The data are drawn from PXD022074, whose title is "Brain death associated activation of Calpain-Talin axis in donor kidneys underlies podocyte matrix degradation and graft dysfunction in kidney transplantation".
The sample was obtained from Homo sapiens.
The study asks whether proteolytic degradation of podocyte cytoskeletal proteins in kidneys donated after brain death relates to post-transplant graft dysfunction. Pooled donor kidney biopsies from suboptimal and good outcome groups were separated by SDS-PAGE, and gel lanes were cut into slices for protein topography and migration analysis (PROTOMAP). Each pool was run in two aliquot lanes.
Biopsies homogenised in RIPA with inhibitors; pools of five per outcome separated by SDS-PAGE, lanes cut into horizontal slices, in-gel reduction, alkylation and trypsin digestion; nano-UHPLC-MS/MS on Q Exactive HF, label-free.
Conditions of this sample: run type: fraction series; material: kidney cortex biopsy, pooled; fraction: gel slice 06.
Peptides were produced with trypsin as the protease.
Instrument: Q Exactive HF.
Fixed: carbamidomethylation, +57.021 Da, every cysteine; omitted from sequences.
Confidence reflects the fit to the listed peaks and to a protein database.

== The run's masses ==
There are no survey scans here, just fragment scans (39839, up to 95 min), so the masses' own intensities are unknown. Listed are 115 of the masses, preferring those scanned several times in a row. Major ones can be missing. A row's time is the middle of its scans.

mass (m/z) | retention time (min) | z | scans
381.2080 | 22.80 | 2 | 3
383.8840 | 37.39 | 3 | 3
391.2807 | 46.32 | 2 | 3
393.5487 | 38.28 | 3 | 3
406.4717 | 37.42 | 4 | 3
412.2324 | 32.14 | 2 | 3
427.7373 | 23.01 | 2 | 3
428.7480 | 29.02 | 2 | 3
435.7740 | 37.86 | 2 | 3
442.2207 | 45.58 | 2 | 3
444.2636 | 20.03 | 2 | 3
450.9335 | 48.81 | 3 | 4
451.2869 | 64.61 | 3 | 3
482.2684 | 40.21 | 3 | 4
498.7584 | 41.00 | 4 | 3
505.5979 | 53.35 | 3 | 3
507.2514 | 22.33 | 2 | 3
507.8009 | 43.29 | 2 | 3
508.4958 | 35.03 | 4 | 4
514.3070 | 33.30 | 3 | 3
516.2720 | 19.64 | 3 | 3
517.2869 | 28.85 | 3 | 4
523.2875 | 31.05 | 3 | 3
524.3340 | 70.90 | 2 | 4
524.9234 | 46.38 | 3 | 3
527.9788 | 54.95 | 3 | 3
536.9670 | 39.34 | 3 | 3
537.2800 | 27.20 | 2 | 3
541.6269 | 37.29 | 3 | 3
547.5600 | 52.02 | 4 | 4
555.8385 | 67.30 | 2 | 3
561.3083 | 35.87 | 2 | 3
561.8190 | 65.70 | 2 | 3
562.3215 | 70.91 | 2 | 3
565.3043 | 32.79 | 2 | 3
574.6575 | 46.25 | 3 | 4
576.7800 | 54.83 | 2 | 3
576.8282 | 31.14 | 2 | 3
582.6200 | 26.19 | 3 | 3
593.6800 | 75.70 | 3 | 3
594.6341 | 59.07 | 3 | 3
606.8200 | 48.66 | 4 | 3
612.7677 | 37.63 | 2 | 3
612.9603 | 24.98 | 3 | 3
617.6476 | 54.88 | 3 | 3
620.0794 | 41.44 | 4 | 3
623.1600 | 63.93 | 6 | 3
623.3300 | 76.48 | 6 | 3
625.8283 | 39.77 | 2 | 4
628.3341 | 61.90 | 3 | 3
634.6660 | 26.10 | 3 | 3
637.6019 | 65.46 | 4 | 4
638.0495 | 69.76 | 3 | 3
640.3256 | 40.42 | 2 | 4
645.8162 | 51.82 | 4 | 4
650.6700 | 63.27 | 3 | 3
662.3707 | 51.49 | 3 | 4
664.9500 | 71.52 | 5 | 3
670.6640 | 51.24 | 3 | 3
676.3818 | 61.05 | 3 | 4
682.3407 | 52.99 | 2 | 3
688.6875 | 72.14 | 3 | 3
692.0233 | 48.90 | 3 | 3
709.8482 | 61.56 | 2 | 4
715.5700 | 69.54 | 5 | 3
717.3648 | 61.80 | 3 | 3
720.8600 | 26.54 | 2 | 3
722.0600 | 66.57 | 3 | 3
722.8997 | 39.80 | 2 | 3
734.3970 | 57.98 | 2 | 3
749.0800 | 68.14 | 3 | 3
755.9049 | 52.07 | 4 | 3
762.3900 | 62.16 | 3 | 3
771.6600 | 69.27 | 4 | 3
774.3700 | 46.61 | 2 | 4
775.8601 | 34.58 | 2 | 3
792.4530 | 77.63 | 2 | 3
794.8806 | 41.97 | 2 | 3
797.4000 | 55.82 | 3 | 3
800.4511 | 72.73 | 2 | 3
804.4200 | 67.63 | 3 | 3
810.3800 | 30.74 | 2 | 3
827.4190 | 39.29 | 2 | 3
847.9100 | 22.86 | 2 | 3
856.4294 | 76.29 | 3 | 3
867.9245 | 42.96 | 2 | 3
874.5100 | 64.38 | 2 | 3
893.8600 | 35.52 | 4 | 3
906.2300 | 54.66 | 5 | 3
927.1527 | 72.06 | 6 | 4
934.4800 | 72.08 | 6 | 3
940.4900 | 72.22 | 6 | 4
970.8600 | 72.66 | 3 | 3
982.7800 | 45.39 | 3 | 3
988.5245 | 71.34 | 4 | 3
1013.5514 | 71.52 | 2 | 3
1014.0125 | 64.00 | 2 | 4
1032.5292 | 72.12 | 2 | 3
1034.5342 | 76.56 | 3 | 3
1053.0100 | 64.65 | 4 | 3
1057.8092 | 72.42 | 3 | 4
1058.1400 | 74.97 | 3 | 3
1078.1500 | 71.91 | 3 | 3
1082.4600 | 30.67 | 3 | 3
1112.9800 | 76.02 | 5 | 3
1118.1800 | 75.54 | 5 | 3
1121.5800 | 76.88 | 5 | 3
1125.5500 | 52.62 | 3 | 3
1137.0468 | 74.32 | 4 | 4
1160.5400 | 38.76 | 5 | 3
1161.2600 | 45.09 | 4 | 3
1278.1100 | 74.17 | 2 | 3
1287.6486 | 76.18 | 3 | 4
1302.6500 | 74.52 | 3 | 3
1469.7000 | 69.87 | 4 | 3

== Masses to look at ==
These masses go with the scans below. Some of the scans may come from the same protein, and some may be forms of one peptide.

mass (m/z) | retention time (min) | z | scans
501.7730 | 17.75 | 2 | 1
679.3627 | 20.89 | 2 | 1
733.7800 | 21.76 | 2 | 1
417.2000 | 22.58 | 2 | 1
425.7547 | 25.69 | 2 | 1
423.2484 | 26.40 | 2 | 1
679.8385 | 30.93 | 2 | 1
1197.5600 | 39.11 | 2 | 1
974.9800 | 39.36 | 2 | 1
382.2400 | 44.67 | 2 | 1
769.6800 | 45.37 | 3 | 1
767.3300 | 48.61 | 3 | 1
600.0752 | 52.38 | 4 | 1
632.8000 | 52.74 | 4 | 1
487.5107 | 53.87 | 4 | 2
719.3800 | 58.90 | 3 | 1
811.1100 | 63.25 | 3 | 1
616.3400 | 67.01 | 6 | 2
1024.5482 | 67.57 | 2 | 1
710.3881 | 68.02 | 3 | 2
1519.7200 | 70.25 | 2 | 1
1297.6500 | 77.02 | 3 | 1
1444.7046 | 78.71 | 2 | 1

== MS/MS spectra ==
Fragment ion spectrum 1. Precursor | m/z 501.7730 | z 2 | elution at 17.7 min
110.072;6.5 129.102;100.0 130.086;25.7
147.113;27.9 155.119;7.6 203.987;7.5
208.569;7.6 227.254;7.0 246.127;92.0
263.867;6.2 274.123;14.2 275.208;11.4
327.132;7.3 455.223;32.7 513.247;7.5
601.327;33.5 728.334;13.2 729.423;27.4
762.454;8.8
Interpreted peaks: y1-18 = 129.102, y1-17 = 130.086, y1 = 147.113, a2 = 246.127, b2 = 274.123, y2 = 275.208, internal-PND = 327.132, internal-KPND = 455.223, y5 = 601.327, b6 = 728.334, y6 = 729.423
Assignment: CIKPNDKK, 99%

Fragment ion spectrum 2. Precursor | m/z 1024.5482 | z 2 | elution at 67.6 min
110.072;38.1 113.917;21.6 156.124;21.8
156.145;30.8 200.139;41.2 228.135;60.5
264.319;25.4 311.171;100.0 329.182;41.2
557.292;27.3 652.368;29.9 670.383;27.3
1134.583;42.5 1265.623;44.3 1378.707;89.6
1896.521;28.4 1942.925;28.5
Interpreted peaks: a2 = 200.139, b2 = 228.135, b3-18 = 311.171, b3 = 329.182, b6-18 = 652.368, b6 = 670.383, y11 = 1134.583, y12 = 1265.623, y13 = 1378.707
Assignment: NLTIEVLMSSVKEEVASAK, 90%

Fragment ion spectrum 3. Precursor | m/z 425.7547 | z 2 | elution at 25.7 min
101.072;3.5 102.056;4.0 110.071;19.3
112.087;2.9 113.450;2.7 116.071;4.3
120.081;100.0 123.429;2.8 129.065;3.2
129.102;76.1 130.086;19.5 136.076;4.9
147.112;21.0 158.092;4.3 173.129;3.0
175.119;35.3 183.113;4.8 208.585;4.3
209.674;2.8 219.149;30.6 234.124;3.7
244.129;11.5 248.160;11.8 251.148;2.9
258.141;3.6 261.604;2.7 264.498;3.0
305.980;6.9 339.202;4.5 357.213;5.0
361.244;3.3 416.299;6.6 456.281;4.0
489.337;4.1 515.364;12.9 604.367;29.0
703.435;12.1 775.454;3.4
Interpreted peaks: Imm-F = 120.081, y1-18 = 129.102, y1-17 = 130.086, y1 = 147.112, a2 = 219.149, internal-DK = 244.129, y2 = 248.160, internal-DKI = 357.213, y3 = 361.244, internal-VDKI = 456.281, y4 = 489.337, y5 = 604.367, y6 = 703.435
Assignment: FVDKITK, 99%

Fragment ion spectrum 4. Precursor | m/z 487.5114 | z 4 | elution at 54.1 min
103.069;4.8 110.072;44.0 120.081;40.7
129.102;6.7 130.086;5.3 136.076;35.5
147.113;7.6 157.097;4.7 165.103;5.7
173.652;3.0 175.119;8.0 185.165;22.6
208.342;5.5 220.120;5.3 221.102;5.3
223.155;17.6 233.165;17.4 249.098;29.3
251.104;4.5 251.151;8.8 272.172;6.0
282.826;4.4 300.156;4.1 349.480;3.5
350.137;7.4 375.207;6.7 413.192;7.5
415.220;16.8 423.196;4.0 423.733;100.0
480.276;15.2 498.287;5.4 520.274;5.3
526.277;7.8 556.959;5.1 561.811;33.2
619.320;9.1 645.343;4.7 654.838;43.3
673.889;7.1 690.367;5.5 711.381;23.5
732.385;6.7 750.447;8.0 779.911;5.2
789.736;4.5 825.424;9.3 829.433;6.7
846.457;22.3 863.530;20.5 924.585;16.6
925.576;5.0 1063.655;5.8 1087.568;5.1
Interpreted peaks: Imm-H = 110.072, Imm-F = 120.081, Imm-Y = 136.076, y1 = 175.119, internal-HI-28 = 223.155, a2 = 233.165, internal-SY = 251.104, internal-HI = 251.151, y2 = 272.172, y7^3 = 282.826, internal-IAD = 300.156, internal-ADY = 350.137, y6^2 = 375.207, internal-FQH = 413.192, y7-17^2 = 415.220, y7^2 = 423.733, y8^2 = 480.276, a4 = 498.287, y13^3 = 520.274, b4 = 526.277, y9^2 = 561.811, y10^2 = 619.320, y5-17 = 645.343, y11^2 = 654.838, y12^2 = 711.381, y6-17 = 732.385, y13^2 = 779.911, b7 = 825.424, y7-17 = 829.433, y7 = 846.457
Assignment: LFQHIADYLPSYARPR, 99%

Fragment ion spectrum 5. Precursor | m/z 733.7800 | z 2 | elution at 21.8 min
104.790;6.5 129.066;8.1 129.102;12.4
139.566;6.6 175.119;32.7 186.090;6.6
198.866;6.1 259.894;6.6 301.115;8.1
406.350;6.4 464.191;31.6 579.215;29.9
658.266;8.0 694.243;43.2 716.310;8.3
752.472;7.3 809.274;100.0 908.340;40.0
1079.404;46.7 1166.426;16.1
Interpreted peaks: b2 = 129.066, y1 = 175.119, b3 = 186.090, b4 = 301.115, y3 = 464.191, y4 = 579.215, b8 = 658.266, y5 = 694.243, y6 = 809.274, y7 = 908.340, y9 = 1079.404, y10 = 1166.426
Assignment: AGGDSGNVDDDCER, 99%

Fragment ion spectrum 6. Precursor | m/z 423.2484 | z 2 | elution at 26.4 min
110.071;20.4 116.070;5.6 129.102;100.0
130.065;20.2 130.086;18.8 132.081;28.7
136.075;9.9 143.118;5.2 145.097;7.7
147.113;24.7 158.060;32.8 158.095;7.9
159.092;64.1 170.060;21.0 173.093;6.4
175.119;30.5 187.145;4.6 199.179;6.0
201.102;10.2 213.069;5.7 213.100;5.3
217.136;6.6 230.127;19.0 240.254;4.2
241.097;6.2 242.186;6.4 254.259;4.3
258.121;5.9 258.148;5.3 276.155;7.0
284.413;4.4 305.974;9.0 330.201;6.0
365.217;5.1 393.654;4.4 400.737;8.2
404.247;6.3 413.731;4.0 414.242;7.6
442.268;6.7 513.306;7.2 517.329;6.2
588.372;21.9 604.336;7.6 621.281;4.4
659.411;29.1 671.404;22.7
Interpreted peaks: y1-18 = 129.102, y1-17 = 130.086, y1 = 147.113, Imm-W = 159.092, a2 = 230.127, b2 = 258.121, y2-18 = 258.148, y2 = 276.155, y3 = 404.247, parent-18^2 = 414.242, internal-ALKE = 442.268, y4 = 517.329, y5 = 588.372, y6 = 659.411
Assignment: WAALKEK, 99%

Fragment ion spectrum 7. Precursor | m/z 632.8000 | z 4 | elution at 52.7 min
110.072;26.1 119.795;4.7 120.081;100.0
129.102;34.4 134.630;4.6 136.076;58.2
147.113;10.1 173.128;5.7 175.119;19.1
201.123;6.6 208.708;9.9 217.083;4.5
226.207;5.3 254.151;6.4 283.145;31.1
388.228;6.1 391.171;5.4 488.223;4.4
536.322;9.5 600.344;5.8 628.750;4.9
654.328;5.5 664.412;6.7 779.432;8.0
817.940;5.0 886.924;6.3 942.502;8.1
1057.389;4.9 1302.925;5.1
Interpreted peaks: Imm-H = 110.072, Imm-F = 120.081, Imm-Y = 136.076, y1 = 175.119, internal-TD = 217.083, a2 = 283.145, b8-18^2 = 488.223, y4 = 536.322, y5 = 664.412, y6 = 779.432, y15^2 = 886.924, y7 = 942.502
Assignment: FYTDVEHTGATSEFYDKFTIR at M+1, 90%

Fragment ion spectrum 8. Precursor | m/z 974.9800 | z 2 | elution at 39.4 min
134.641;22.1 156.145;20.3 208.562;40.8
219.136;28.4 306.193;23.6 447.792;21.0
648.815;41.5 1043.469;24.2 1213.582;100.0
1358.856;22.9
Interpreted peaks: y2 = 219.136, b13-18^2 = 648.815, b10 = 1043.469, b12 = 1213.582
Assignment: STAAQGNRQEAVTVESTSL, 60%

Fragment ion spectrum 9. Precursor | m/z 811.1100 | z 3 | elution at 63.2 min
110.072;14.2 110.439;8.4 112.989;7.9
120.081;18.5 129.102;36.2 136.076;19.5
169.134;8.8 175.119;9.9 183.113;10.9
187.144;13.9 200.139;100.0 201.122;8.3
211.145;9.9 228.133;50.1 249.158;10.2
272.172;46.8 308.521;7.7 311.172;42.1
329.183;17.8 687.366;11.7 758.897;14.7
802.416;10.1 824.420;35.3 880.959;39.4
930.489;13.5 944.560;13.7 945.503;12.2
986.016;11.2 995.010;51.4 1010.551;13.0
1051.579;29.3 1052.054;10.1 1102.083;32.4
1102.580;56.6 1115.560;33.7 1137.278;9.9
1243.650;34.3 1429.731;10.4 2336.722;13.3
Interpreted peaks: y1 = 175.119, a2 = 200.139, b2 = 228.133, y2 = 272.172, b3-18 = 311.172, b3 = 329.183, y6 = 687.366, y14^2 = 758.897, y15^2 = 824.420, y16^2 = 880.959, y17^2 = 930.489, y18-18^2 = 986.016, y18^2 = 995.010, y19^2 = 1051.579, y20^2 = 1102.083, y20^2 M+1 = 1102.580, y10 = 1115.560, y11 = 1243.650
Assignment: NLTIEVLMSSVKEEVASAKEPR at M+1, 99%

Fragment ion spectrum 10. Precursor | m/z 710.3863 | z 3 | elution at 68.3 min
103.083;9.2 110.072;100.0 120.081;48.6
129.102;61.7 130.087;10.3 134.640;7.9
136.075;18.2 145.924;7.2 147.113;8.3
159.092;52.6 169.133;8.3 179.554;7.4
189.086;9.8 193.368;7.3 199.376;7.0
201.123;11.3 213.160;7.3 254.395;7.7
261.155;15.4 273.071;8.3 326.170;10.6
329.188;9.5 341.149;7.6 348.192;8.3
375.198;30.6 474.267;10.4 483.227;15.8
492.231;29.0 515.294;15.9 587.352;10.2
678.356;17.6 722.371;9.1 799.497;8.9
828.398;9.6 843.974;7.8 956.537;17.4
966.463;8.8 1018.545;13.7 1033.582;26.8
Interpreted peaks: Imm-H = 110.072, Imm-F = 120.081, y1-18 = 129.102, y1-17 = 130.087, Imm-Y = 136.075, y1 = 147.113, internal-LV = 213.160, y2 = 261.155, b2 = 273.071, internal-LYA = 348.192, y3 = 375.198, y4 = 474.267, b8-18^2 = 483.227, b8^2 = 492.231, y5 = 587.352, b12^2 = 722.371, y7 = 799.497
Assignment: (ac)-DDFKGLQHLYALVLVNNK, 80%

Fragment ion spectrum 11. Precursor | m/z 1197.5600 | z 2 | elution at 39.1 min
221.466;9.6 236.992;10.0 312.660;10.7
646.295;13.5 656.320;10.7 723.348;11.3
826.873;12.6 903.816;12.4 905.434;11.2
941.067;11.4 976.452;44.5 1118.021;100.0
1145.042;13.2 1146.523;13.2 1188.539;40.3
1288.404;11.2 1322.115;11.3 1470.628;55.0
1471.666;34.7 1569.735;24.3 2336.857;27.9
Interpreted peaks: nothing assigned
Assignment: unassigned

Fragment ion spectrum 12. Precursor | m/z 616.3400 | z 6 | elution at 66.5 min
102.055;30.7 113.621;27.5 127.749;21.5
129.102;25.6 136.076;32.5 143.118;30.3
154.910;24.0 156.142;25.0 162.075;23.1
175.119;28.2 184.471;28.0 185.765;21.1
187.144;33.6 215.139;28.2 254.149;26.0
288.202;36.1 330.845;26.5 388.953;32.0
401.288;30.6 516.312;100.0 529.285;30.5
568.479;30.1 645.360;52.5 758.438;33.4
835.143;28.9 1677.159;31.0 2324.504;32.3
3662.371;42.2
Interpreted peaks: Imm-E = 102.055, y1 = 175.119, a2 = 187.144, b2 = 215.139, b3-18 = 254.149, y2 = 288.202, y3 = 401.288, y4 = 516.312, y5 = 645.360, y6 = 758.438
Assignment: LTGIPKDLPETLNELHLDHNKIQAIELEDLLR at M+2, 30% / LTGIPKDLPETLNELHLDHN(deam)KIQAIELEDLLR at M+1, 15% / LTGIPKDLPETLN(deam)ELHLDHNKIQAIELEDLLR at M+1, 15%

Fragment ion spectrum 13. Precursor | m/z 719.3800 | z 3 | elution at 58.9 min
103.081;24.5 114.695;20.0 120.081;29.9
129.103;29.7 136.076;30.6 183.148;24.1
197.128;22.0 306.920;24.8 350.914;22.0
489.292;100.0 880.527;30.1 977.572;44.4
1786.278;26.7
Interpreted peaks: y8^2 = 489.292, y7 = 880.527, y8 = 977.572
Assignment: QPARHPACM(ox)LPPHLRTTR at M+1, 40% / QP(ox)ARHPACMLPPHLRTTR at M+1, 10% / QPARHP(ox)ACMLPPHLRTTR at M+1, 10%

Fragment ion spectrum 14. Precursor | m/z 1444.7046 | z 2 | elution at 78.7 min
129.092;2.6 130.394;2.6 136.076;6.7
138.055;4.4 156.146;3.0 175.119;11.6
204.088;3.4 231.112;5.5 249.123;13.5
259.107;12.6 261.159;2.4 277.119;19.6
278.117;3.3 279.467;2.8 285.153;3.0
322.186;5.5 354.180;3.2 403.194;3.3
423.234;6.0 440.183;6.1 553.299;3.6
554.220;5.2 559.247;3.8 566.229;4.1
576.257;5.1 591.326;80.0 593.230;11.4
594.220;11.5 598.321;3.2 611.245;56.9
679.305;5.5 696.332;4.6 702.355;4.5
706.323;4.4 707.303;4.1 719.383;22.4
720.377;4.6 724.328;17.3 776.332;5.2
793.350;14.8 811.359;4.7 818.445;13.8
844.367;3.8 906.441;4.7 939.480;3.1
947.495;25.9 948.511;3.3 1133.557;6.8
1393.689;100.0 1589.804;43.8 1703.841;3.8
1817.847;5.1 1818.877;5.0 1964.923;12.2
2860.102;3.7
Interpreted peaks: Imm-Y = 136.076, y1 = 175.119, a2 = 249.123, b2-18 = 259.107, internal-LF = 261.159, b2 = 277.119, internal-NGI = 285.153, y2 = 322.186, y3 = 423.234, b3 = 440.183, b4 = 554.220, y5 = 591.326, b5-18 = 593.230, b5-17 = 594.220, b5 = 611.245, a6 = 696.332, y6-17 = 702.355, b6-18 = 706.323, b6-17 = 707.303, y6 = 719.383, b6 = 724.328, b7-18 = 793.350, b7 = 811.359, y7 = 818.445, b8-18 = 906.441, y8 = 947.495, y9 = 1133.557, y11 = 1393.689, y13 = 1589.804, y14 = 1703.841
Assignment: (ac)-AYYNGISLFNNPVPYWEVQPATFR, 85%

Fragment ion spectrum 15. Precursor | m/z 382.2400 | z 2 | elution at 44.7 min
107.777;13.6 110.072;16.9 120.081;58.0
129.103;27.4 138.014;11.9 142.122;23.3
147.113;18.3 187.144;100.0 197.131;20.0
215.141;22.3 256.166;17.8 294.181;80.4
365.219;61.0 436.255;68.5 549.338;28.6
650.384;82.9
Interpreted peaks: Imm-F = 120.081, y1-18 = 129.103, y1 = 147.113, a2 = 187.144, b2-18 = 197.131, b2 = 215.141, internal-LAA = 256.166, y2 = 294.181, y3 = 365.219, y4 = 436.255, y5 = 549.338, y6 = 650.384
Assignment: ITLAAFK, 99%

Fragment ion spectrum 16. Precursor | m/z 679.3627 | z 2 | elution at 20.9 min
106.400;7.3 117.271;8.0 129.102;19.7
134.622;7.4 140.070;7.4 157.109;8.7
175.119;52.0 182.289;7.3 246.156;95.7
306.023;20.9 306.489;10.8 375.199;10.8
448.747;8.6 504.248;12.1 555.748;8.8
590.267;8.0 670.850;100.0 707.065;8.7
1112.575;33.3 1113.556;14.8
Interpreted peaks: y1-18 = 157.109, y1 = 175.119, y2 = 246.156, y3 = 375.199, parent-17^2 = 670.850, b9 = 1112.575
Assignment: RKQQLAEEEAR, 90%

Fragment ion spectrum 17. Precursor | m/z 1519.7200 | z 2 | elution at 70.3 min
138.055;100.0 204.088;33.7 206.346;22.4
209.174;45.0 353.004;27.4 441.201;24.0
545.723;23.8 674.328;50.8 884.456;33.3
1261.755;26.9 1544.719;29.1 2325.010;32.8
Interpreted peaks: y5 = 674.328, y7 = 884.456, y13 = 1544.719
Assignment: TSNTDGIDSFLDKVDEVSTEPIPESWR at M+1, 55% / TSN(deam)TDGIDSFLDKVDEVSTEPIPESWR, 5%

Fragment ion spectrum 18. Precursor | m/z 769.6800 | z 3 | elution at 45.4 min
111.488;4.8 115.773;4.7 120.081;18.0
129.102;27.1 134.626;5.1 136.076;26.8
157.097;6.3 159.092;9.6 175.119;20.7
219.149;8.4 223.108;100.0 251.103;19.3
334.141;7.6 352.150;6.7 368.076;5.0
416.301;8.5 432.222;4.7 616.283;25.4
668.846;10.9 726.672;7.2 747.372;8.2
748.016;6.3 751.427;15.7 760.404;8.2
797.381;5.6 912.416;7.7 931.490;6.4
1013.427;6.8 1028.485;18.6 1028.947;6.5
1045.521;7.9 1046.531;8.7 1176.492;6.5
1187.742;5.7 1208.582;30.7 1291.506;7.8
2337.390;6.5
Interpreted peaks: Imm-Y = 136.076, Imm-W = 159.092, y1 = 175.119, a2 = 223.108, b2 = 251.103, b3-18 = 334.141, b3 = 352.150, y3 = 416.301, y11^2 = 668.846, y15^2 = 912.416, y8 = 931.490, y17^2 = 1028.485, y9 = 1045.521, y9 M+1 = 1046.531, y10 = 1208.582
Assignment: SYTMDDAWKYNGDVEDIKR at M+1, 99%

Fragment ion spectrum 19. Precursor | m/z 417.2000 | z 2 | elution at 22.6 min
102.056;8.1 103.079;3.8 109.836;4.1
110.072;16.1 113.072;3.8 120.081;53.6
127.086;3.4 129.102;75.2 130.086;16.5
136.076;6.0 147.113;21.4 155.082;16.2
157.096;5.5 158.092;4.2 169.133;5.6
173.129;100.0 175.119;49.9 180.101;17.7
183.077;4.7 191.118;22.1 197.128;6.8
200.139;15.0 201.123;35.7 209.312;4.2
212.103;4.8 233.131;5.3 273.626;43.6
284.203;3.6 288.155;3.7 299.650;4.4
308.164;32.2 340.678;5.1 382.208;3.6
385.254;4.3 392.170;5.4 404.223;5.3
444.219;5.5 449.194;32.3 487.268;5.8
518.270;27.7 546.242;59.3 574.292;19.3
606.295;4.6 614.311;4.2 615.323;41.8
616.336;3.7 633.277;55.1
Interpreted peaks: internal-PG-28 = 127.086, internal-PG = 155.082, y1-17 = 158.092, a2 = 173.129, y1 = 175.119, b2 = 201.123, y5^2 = 273.626, b3 = 288.155, y3 = 392.170, y4 = 449.194, y5 = 546.242, y6 = 633.277
Assignment: SLSPGCGR, 99%

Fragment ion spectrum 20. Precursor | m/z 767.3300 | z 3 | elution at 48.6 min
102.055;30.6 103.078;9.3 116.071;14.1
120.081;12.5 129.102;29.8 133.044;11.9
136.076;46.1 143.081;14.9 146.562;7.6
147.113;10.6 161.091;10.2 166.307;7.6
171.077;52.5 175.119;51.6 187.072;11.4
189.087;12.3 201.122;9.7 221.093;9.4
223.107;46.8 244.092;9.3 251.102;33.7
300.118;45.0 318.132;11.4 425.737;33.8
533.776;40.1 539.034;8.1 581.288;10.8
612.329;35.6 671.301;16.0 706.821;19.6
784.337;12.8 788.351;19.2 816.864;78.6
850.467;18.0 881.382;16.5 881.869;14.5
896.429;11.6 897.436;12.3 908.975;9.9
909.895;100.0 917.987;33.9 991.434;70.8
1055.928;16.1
Interpreted peaks: nothing assigned
Assignment: unidentified

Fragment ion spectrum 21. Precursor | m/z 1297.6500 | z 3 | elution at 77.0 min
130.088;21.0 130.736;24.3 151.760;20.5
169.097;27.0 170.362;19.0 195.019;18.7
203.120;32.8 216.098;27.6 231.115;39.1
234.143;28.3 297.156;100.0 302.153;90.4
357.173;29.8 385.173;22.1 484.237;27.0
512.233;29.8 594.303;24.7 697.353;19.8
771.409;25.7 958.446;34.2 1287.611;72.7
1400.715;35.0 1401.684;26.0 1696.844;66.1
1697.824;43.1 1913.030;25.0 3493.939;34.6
Interpreted peaks: nothing assigned
Assignment: unidentified

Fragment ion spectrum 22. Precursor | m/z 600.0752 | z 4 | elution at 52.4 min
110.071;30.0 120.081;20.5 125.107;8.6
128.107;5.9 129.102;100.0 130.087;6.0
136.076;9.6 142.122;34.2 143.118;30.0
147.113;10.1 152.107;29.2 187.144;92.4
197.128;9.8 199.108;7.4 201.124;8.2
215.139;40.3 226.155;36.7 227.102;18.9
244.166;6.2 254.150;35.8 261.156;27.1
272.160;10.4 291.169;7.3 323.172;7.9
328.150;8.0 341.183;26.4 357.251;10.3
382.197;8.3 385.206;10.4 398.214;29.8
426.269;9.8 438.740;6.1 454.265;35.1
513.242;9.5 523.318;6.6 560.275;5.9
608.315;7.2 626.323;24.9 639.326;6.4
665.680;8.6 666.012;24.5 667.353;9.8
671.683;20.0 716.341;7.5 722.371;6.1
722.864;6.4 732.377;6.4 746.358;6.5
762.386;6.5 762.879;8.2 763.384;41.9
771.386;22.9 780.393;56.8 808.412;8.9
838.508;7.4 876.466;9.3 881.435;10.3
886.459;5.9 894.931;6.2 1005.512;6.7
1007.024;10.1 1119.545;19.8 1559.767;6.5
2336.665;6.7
Interpreted peaks: Imm-H = 110.071, y1-18 = 129.102, y1-17 = 130.087, y1 = 147.113, a2 = 187.144, b2-18 = 197.128, internal-PE-28 = 199.108, b2 = 215.139, internal-PK = 226.155, internal-PE = 227.102, a3 = 244.166, b3-18 = 254.150, y2 = 261.156, b3 = 272.160, internal-PET = 328.150, internal-PKD = 341.183, y6^2 = 382.197, y3 = 398.214, y7^2 = 438.740, internal-IPKD = 454.265, y4 = 513.242, y9^2 = 560.275, y5-18 = 608.315, y5 = 626.323, y16^3 = 639.326, y11^2 = 667.353, y17^3 = 671.683, y12-18^2 = 722.864, y6-17 = 746.358, y6 = 763.384, y13-18^2 = 771.386, y13^2 = 780.393, b8 = 838.508, y7 = 876.466, y8 = 1005.512, y17^2 = 1007.024, y9 = 1119.545, y13 = 1559.767
Assignment: LTGIPKDLPETLNELHLDHNK, 99%

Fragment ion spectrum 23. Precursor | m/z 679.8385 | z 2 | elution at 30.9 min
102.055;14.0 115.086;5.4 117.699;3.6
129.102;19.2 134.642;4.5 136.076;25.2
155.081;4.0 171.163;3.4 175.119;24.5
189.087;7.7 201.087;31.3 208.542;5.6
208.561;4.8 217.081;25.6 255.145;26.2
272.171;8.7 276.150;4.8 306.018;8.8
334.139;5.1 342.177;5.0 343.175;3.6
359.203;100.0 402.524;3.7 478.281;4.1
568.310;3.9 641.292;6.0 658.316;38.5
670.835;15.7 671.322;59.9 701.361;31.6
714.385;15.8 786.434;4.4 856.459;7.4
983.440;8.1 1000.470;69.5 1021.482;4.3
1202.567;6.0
Interpreted peaks: Imm-E = 102.055, y1 = 175.119, internal-ES-28 = 189.087, internal-ES = 217.081, y2-17 = 255.145, y2 = 272.171, y3-17 = 342.177, b3 = 343.175, y3 = 359.203, b6-17 = 641.292, b6 = 658.316, parent-18^2 = 670.835, parent-17^2 = 671.322, y6 = 701.361, b9-17 = 983.440, b9 = 1000.470, y11 = 1202.567
Assignment: RGESLDNLDSPR, 99%

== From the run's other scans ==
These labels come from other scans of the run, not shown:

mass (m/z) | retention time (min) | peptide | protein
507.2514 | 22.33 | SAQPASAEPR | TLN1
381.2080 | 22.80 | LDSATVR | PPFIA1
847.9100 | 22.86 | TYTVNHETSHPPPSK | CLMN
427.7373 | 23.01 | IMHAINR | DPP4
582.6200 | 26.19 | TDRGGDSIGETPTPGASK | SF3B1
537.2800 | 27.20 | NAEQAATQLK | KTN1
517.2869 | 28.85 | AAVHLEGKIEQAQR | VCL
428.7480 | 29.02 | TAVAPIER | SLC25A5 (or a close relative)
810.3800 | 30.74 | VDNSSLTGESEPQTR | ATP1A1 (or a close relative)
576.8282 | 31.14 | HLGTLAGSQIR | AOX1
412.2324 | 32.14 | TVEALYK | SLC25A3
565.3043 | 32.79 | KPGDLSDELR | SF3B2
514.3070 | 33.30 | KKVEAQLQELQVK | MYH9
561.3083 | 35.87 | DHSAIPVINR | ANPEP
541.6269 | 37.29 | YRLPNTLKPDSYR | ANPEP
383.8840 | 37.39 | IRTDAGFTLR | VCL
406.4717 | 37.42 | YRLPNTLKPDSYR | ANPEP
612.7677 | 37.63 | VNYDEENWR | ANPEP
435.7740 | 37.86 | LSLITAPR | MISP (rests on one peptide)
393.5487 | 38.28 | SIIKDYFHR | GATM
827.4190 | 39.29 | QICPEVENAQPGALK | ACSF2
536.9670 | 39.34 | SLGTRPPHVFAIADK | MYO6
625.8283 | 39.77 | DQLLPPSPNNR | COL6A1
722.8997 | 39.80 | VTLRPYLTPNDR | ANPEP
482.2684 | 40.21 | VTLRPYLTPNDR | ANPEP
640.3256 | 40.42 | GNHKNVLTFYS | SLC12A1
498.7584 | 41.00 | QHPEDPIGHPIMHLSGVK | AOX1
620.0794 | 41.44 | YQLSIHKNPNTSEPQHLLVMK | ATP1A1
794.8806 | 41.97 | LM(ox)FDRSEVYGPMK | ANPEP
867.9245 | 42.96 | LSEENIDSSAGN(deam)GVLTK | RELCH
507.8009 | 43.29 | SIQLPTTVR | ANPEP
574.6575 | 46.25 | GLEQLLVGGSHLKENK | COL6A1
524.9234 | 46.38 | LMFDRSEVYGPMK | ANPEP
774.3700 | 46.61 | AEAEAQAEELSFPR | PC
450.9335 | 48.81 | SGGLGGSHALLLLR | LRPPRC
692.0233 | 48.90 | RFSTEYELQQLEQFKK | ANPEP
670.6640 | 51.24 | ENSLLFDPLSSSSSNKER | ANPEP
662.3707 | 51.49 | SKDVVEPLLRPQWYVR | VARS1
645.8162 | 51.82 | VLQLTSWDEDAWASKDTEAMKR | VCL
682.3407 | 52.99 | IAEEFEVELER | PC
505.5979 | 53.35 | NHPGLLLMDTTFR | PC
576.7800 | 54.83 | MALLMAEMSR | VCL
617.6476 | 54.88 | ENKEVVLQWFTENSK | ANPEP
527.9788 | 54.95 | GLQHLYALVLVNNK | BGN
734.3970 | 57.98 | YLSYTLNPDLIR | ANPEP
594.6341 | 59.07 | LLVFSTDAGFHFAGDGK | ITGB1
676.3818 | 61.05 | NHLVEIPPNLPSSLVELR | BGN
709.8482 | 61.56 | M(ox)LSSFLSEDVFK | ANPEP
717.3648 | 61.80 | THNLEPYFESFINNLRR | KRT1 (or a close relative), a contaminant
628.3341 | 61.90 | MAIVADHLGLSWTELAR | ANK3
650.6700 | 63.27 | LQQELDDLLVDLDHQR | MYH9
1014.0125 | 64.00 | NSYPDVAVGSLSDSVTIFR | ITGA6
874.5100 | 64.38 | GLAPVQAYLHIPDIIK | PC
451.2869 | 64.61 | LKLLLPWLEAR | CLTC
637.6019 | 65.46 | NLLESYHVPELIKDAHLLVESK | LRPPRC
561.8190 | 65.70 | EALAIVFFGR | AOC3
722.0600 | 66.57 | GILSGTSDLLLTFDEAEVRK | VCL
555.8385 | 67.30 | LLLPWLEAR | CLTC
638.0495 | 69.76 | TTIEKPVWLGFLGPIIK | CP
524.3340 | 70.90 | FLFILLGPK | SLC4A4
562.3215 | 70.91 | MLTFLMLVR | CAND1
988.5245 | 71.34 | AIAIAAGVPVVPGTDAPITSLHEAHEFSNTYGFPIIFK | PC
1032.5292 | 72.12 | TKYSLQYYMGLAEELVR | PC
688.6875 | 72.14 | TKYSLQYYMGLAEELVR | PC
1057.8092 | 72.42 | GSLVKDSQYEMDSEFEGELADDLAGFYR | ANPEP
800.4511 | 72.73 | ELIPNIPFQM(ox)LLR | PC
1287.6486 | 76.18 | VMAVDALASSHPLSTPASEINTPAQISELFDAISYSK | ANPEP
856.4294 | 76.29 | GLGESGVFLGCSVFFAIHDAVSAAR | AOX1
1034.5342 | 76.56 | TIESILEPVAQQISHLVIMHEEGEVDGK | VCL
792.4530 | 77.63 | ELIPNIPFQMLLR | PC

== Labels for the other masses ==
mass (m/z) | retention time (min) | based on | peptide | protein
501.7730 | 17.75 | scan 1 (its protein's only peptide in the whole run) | CIKPNDKK | MYO1D (or a close relative) (rests on one peptide)
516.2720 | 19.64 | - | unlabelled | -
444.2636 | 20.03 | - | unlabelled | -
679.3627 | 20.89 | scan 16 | RKQQLAEEEAR | INF2
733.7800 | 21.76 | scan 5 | AGGDSGNVDDDCER | USP47
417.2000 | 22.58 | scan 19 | SLSPGCGR | UBE4B
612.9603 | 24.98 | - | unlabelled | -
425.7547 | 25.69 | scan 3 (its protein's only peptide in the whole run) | FVDKITK | TEX2 (rests on one peptide)
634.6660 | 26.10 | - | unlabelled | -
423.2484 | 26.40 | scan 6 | WAALKEK | INF2
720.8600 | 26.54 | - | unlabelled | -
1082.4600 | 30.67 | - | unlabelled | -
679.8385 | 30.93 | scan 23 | RGESLDNLDSPR | LMO7
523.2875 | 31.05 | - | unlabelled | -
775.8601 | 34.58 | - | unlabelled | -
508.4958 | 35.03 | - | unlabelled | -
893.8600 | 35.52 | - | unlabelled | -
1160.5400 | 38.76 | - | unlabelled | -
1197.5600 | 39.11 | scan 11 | unlabelled | -
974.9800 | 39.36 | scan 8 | STAAQGNRQEAVTVESTSL (uncertain) | SLC22A11, if the peptide is right
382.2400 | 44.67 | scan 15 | ITLAAFK | USP47 (or a close relative)
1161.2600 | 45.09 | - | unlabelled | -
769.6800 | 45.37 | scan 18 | SYTMDDAWKYNGDVEDIKR at M+1 | LMO7
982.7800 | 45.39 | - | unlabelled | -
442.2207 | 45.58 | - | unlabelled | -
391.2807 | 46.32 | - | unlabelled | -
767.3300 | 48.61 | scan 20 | unlabelled | -
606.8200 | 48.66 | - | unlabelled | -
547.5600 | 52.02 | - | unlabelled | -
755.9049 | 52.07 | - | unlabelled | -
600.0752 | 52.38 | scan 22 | LTGIPKDLPETLNELHLDHNK | BGN
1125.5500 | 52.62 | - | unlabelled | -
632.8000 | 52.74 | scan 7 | FYTDVEHTGATSEFYDKFTIR at M+1 | UBE4B
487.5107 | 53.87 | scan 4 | LFQHIADYLPSYARPR | SLC27A2
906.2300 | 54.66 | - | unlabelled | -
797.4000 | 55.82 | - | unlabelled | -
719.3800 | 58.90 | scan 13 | QPARHPACM(ox)LPPHLRTTR at M+1 (only a guess) | LAMA5, if the peptide is right
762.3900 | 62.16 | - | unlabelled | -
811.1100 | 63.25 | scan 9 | NLTIEVLMSSVKEEVASAKEPR at M+1 | SLC22A11
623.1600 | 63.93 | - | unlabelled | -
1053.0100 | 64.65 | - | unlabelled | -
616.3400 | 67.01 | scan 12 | LTGIPKDLPETLNELHLDHNKIQAIELEDLLR at M+2 (only a guess) | BGN, if the peptide is right
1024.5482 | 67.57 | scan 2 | NLTIEVLMSSVKEEVASAK | SLC22A11
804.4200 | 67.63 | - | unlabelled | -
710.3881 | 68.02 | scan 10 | (ac)-DDFKGLQHLYALVLVNNK (uncertain) | BGN, if the peptide is right
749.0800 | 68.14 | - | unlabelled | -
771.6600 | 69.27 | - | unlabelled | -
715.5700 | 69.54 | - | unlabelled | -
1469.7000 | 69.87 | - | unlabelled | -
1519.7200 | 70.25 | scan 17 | TSNTDGIDSFLDKVDEVSTEPIPESWR at M+1 (uncertain) | SLC27A2, if the peptide is right
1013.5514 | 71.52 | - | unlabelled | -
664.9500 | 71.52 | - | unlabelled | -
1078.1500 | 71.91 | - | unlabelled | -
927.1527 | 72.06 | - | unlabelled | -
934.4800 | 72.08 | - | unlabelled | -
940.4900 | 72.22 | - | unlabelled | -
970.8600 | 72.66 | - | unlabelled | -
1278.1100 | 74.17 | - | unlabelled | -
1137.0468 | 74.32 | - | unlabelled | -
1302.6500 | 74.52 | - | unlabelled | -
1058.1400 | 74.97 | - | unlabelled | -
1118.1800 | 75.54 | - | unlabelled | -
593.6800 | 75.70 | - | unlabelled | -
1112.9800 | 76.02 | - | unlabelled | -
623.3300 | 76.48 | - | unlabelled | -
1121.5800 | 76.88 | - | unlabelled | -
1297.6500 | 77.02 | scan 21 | unlabelled | -
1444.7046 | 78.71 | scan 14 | (ac)-AYYNGISLFNNPVPYWEVQPATFR | BGN

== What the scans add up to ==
- Scans 2 and 9: 2 peptides of Solute carrier family 22 member 11 (SLC22A11, Q9NSA0). These scans cover residues 310-331 of its 550 residues. Scan 8 may belong here too.
- Scans 5 and 15: 2 peptides of Ubiquitin carboxyl-terminal hydrolase 47 (USP47, Q96K76). These scans cover residues 845-858 and 1060-1066 of its 1375 residues. 1 of the peptides could also come from a close relative.
- Scans 6 and 16: 2 peptides of Inverted formin-2 (INF2, Q27J81). These scans cover residues 11-17 and 940-950 of its 1249 residues.
- Scans 7 and 19: 2 peptides of Ubiquitin conjugation factor E4 B (UBE4B, O95155). These scans cover residues 576-583 and 973-993 of its 1302 residues.
- Scans 14 and 22: 2 peptides of Biglycan (BGN, P21810). These scans cover residues 220-240 and 330-353 of its 368 residues. Scans 10 and 12 may belong here too.
- Scans 18 and 23: 2 peptides of LIM domain only protein 7 (LMO7, Q8WWI1). These scans cover residues 930-948 and 1507-1518 of its 1683 residues.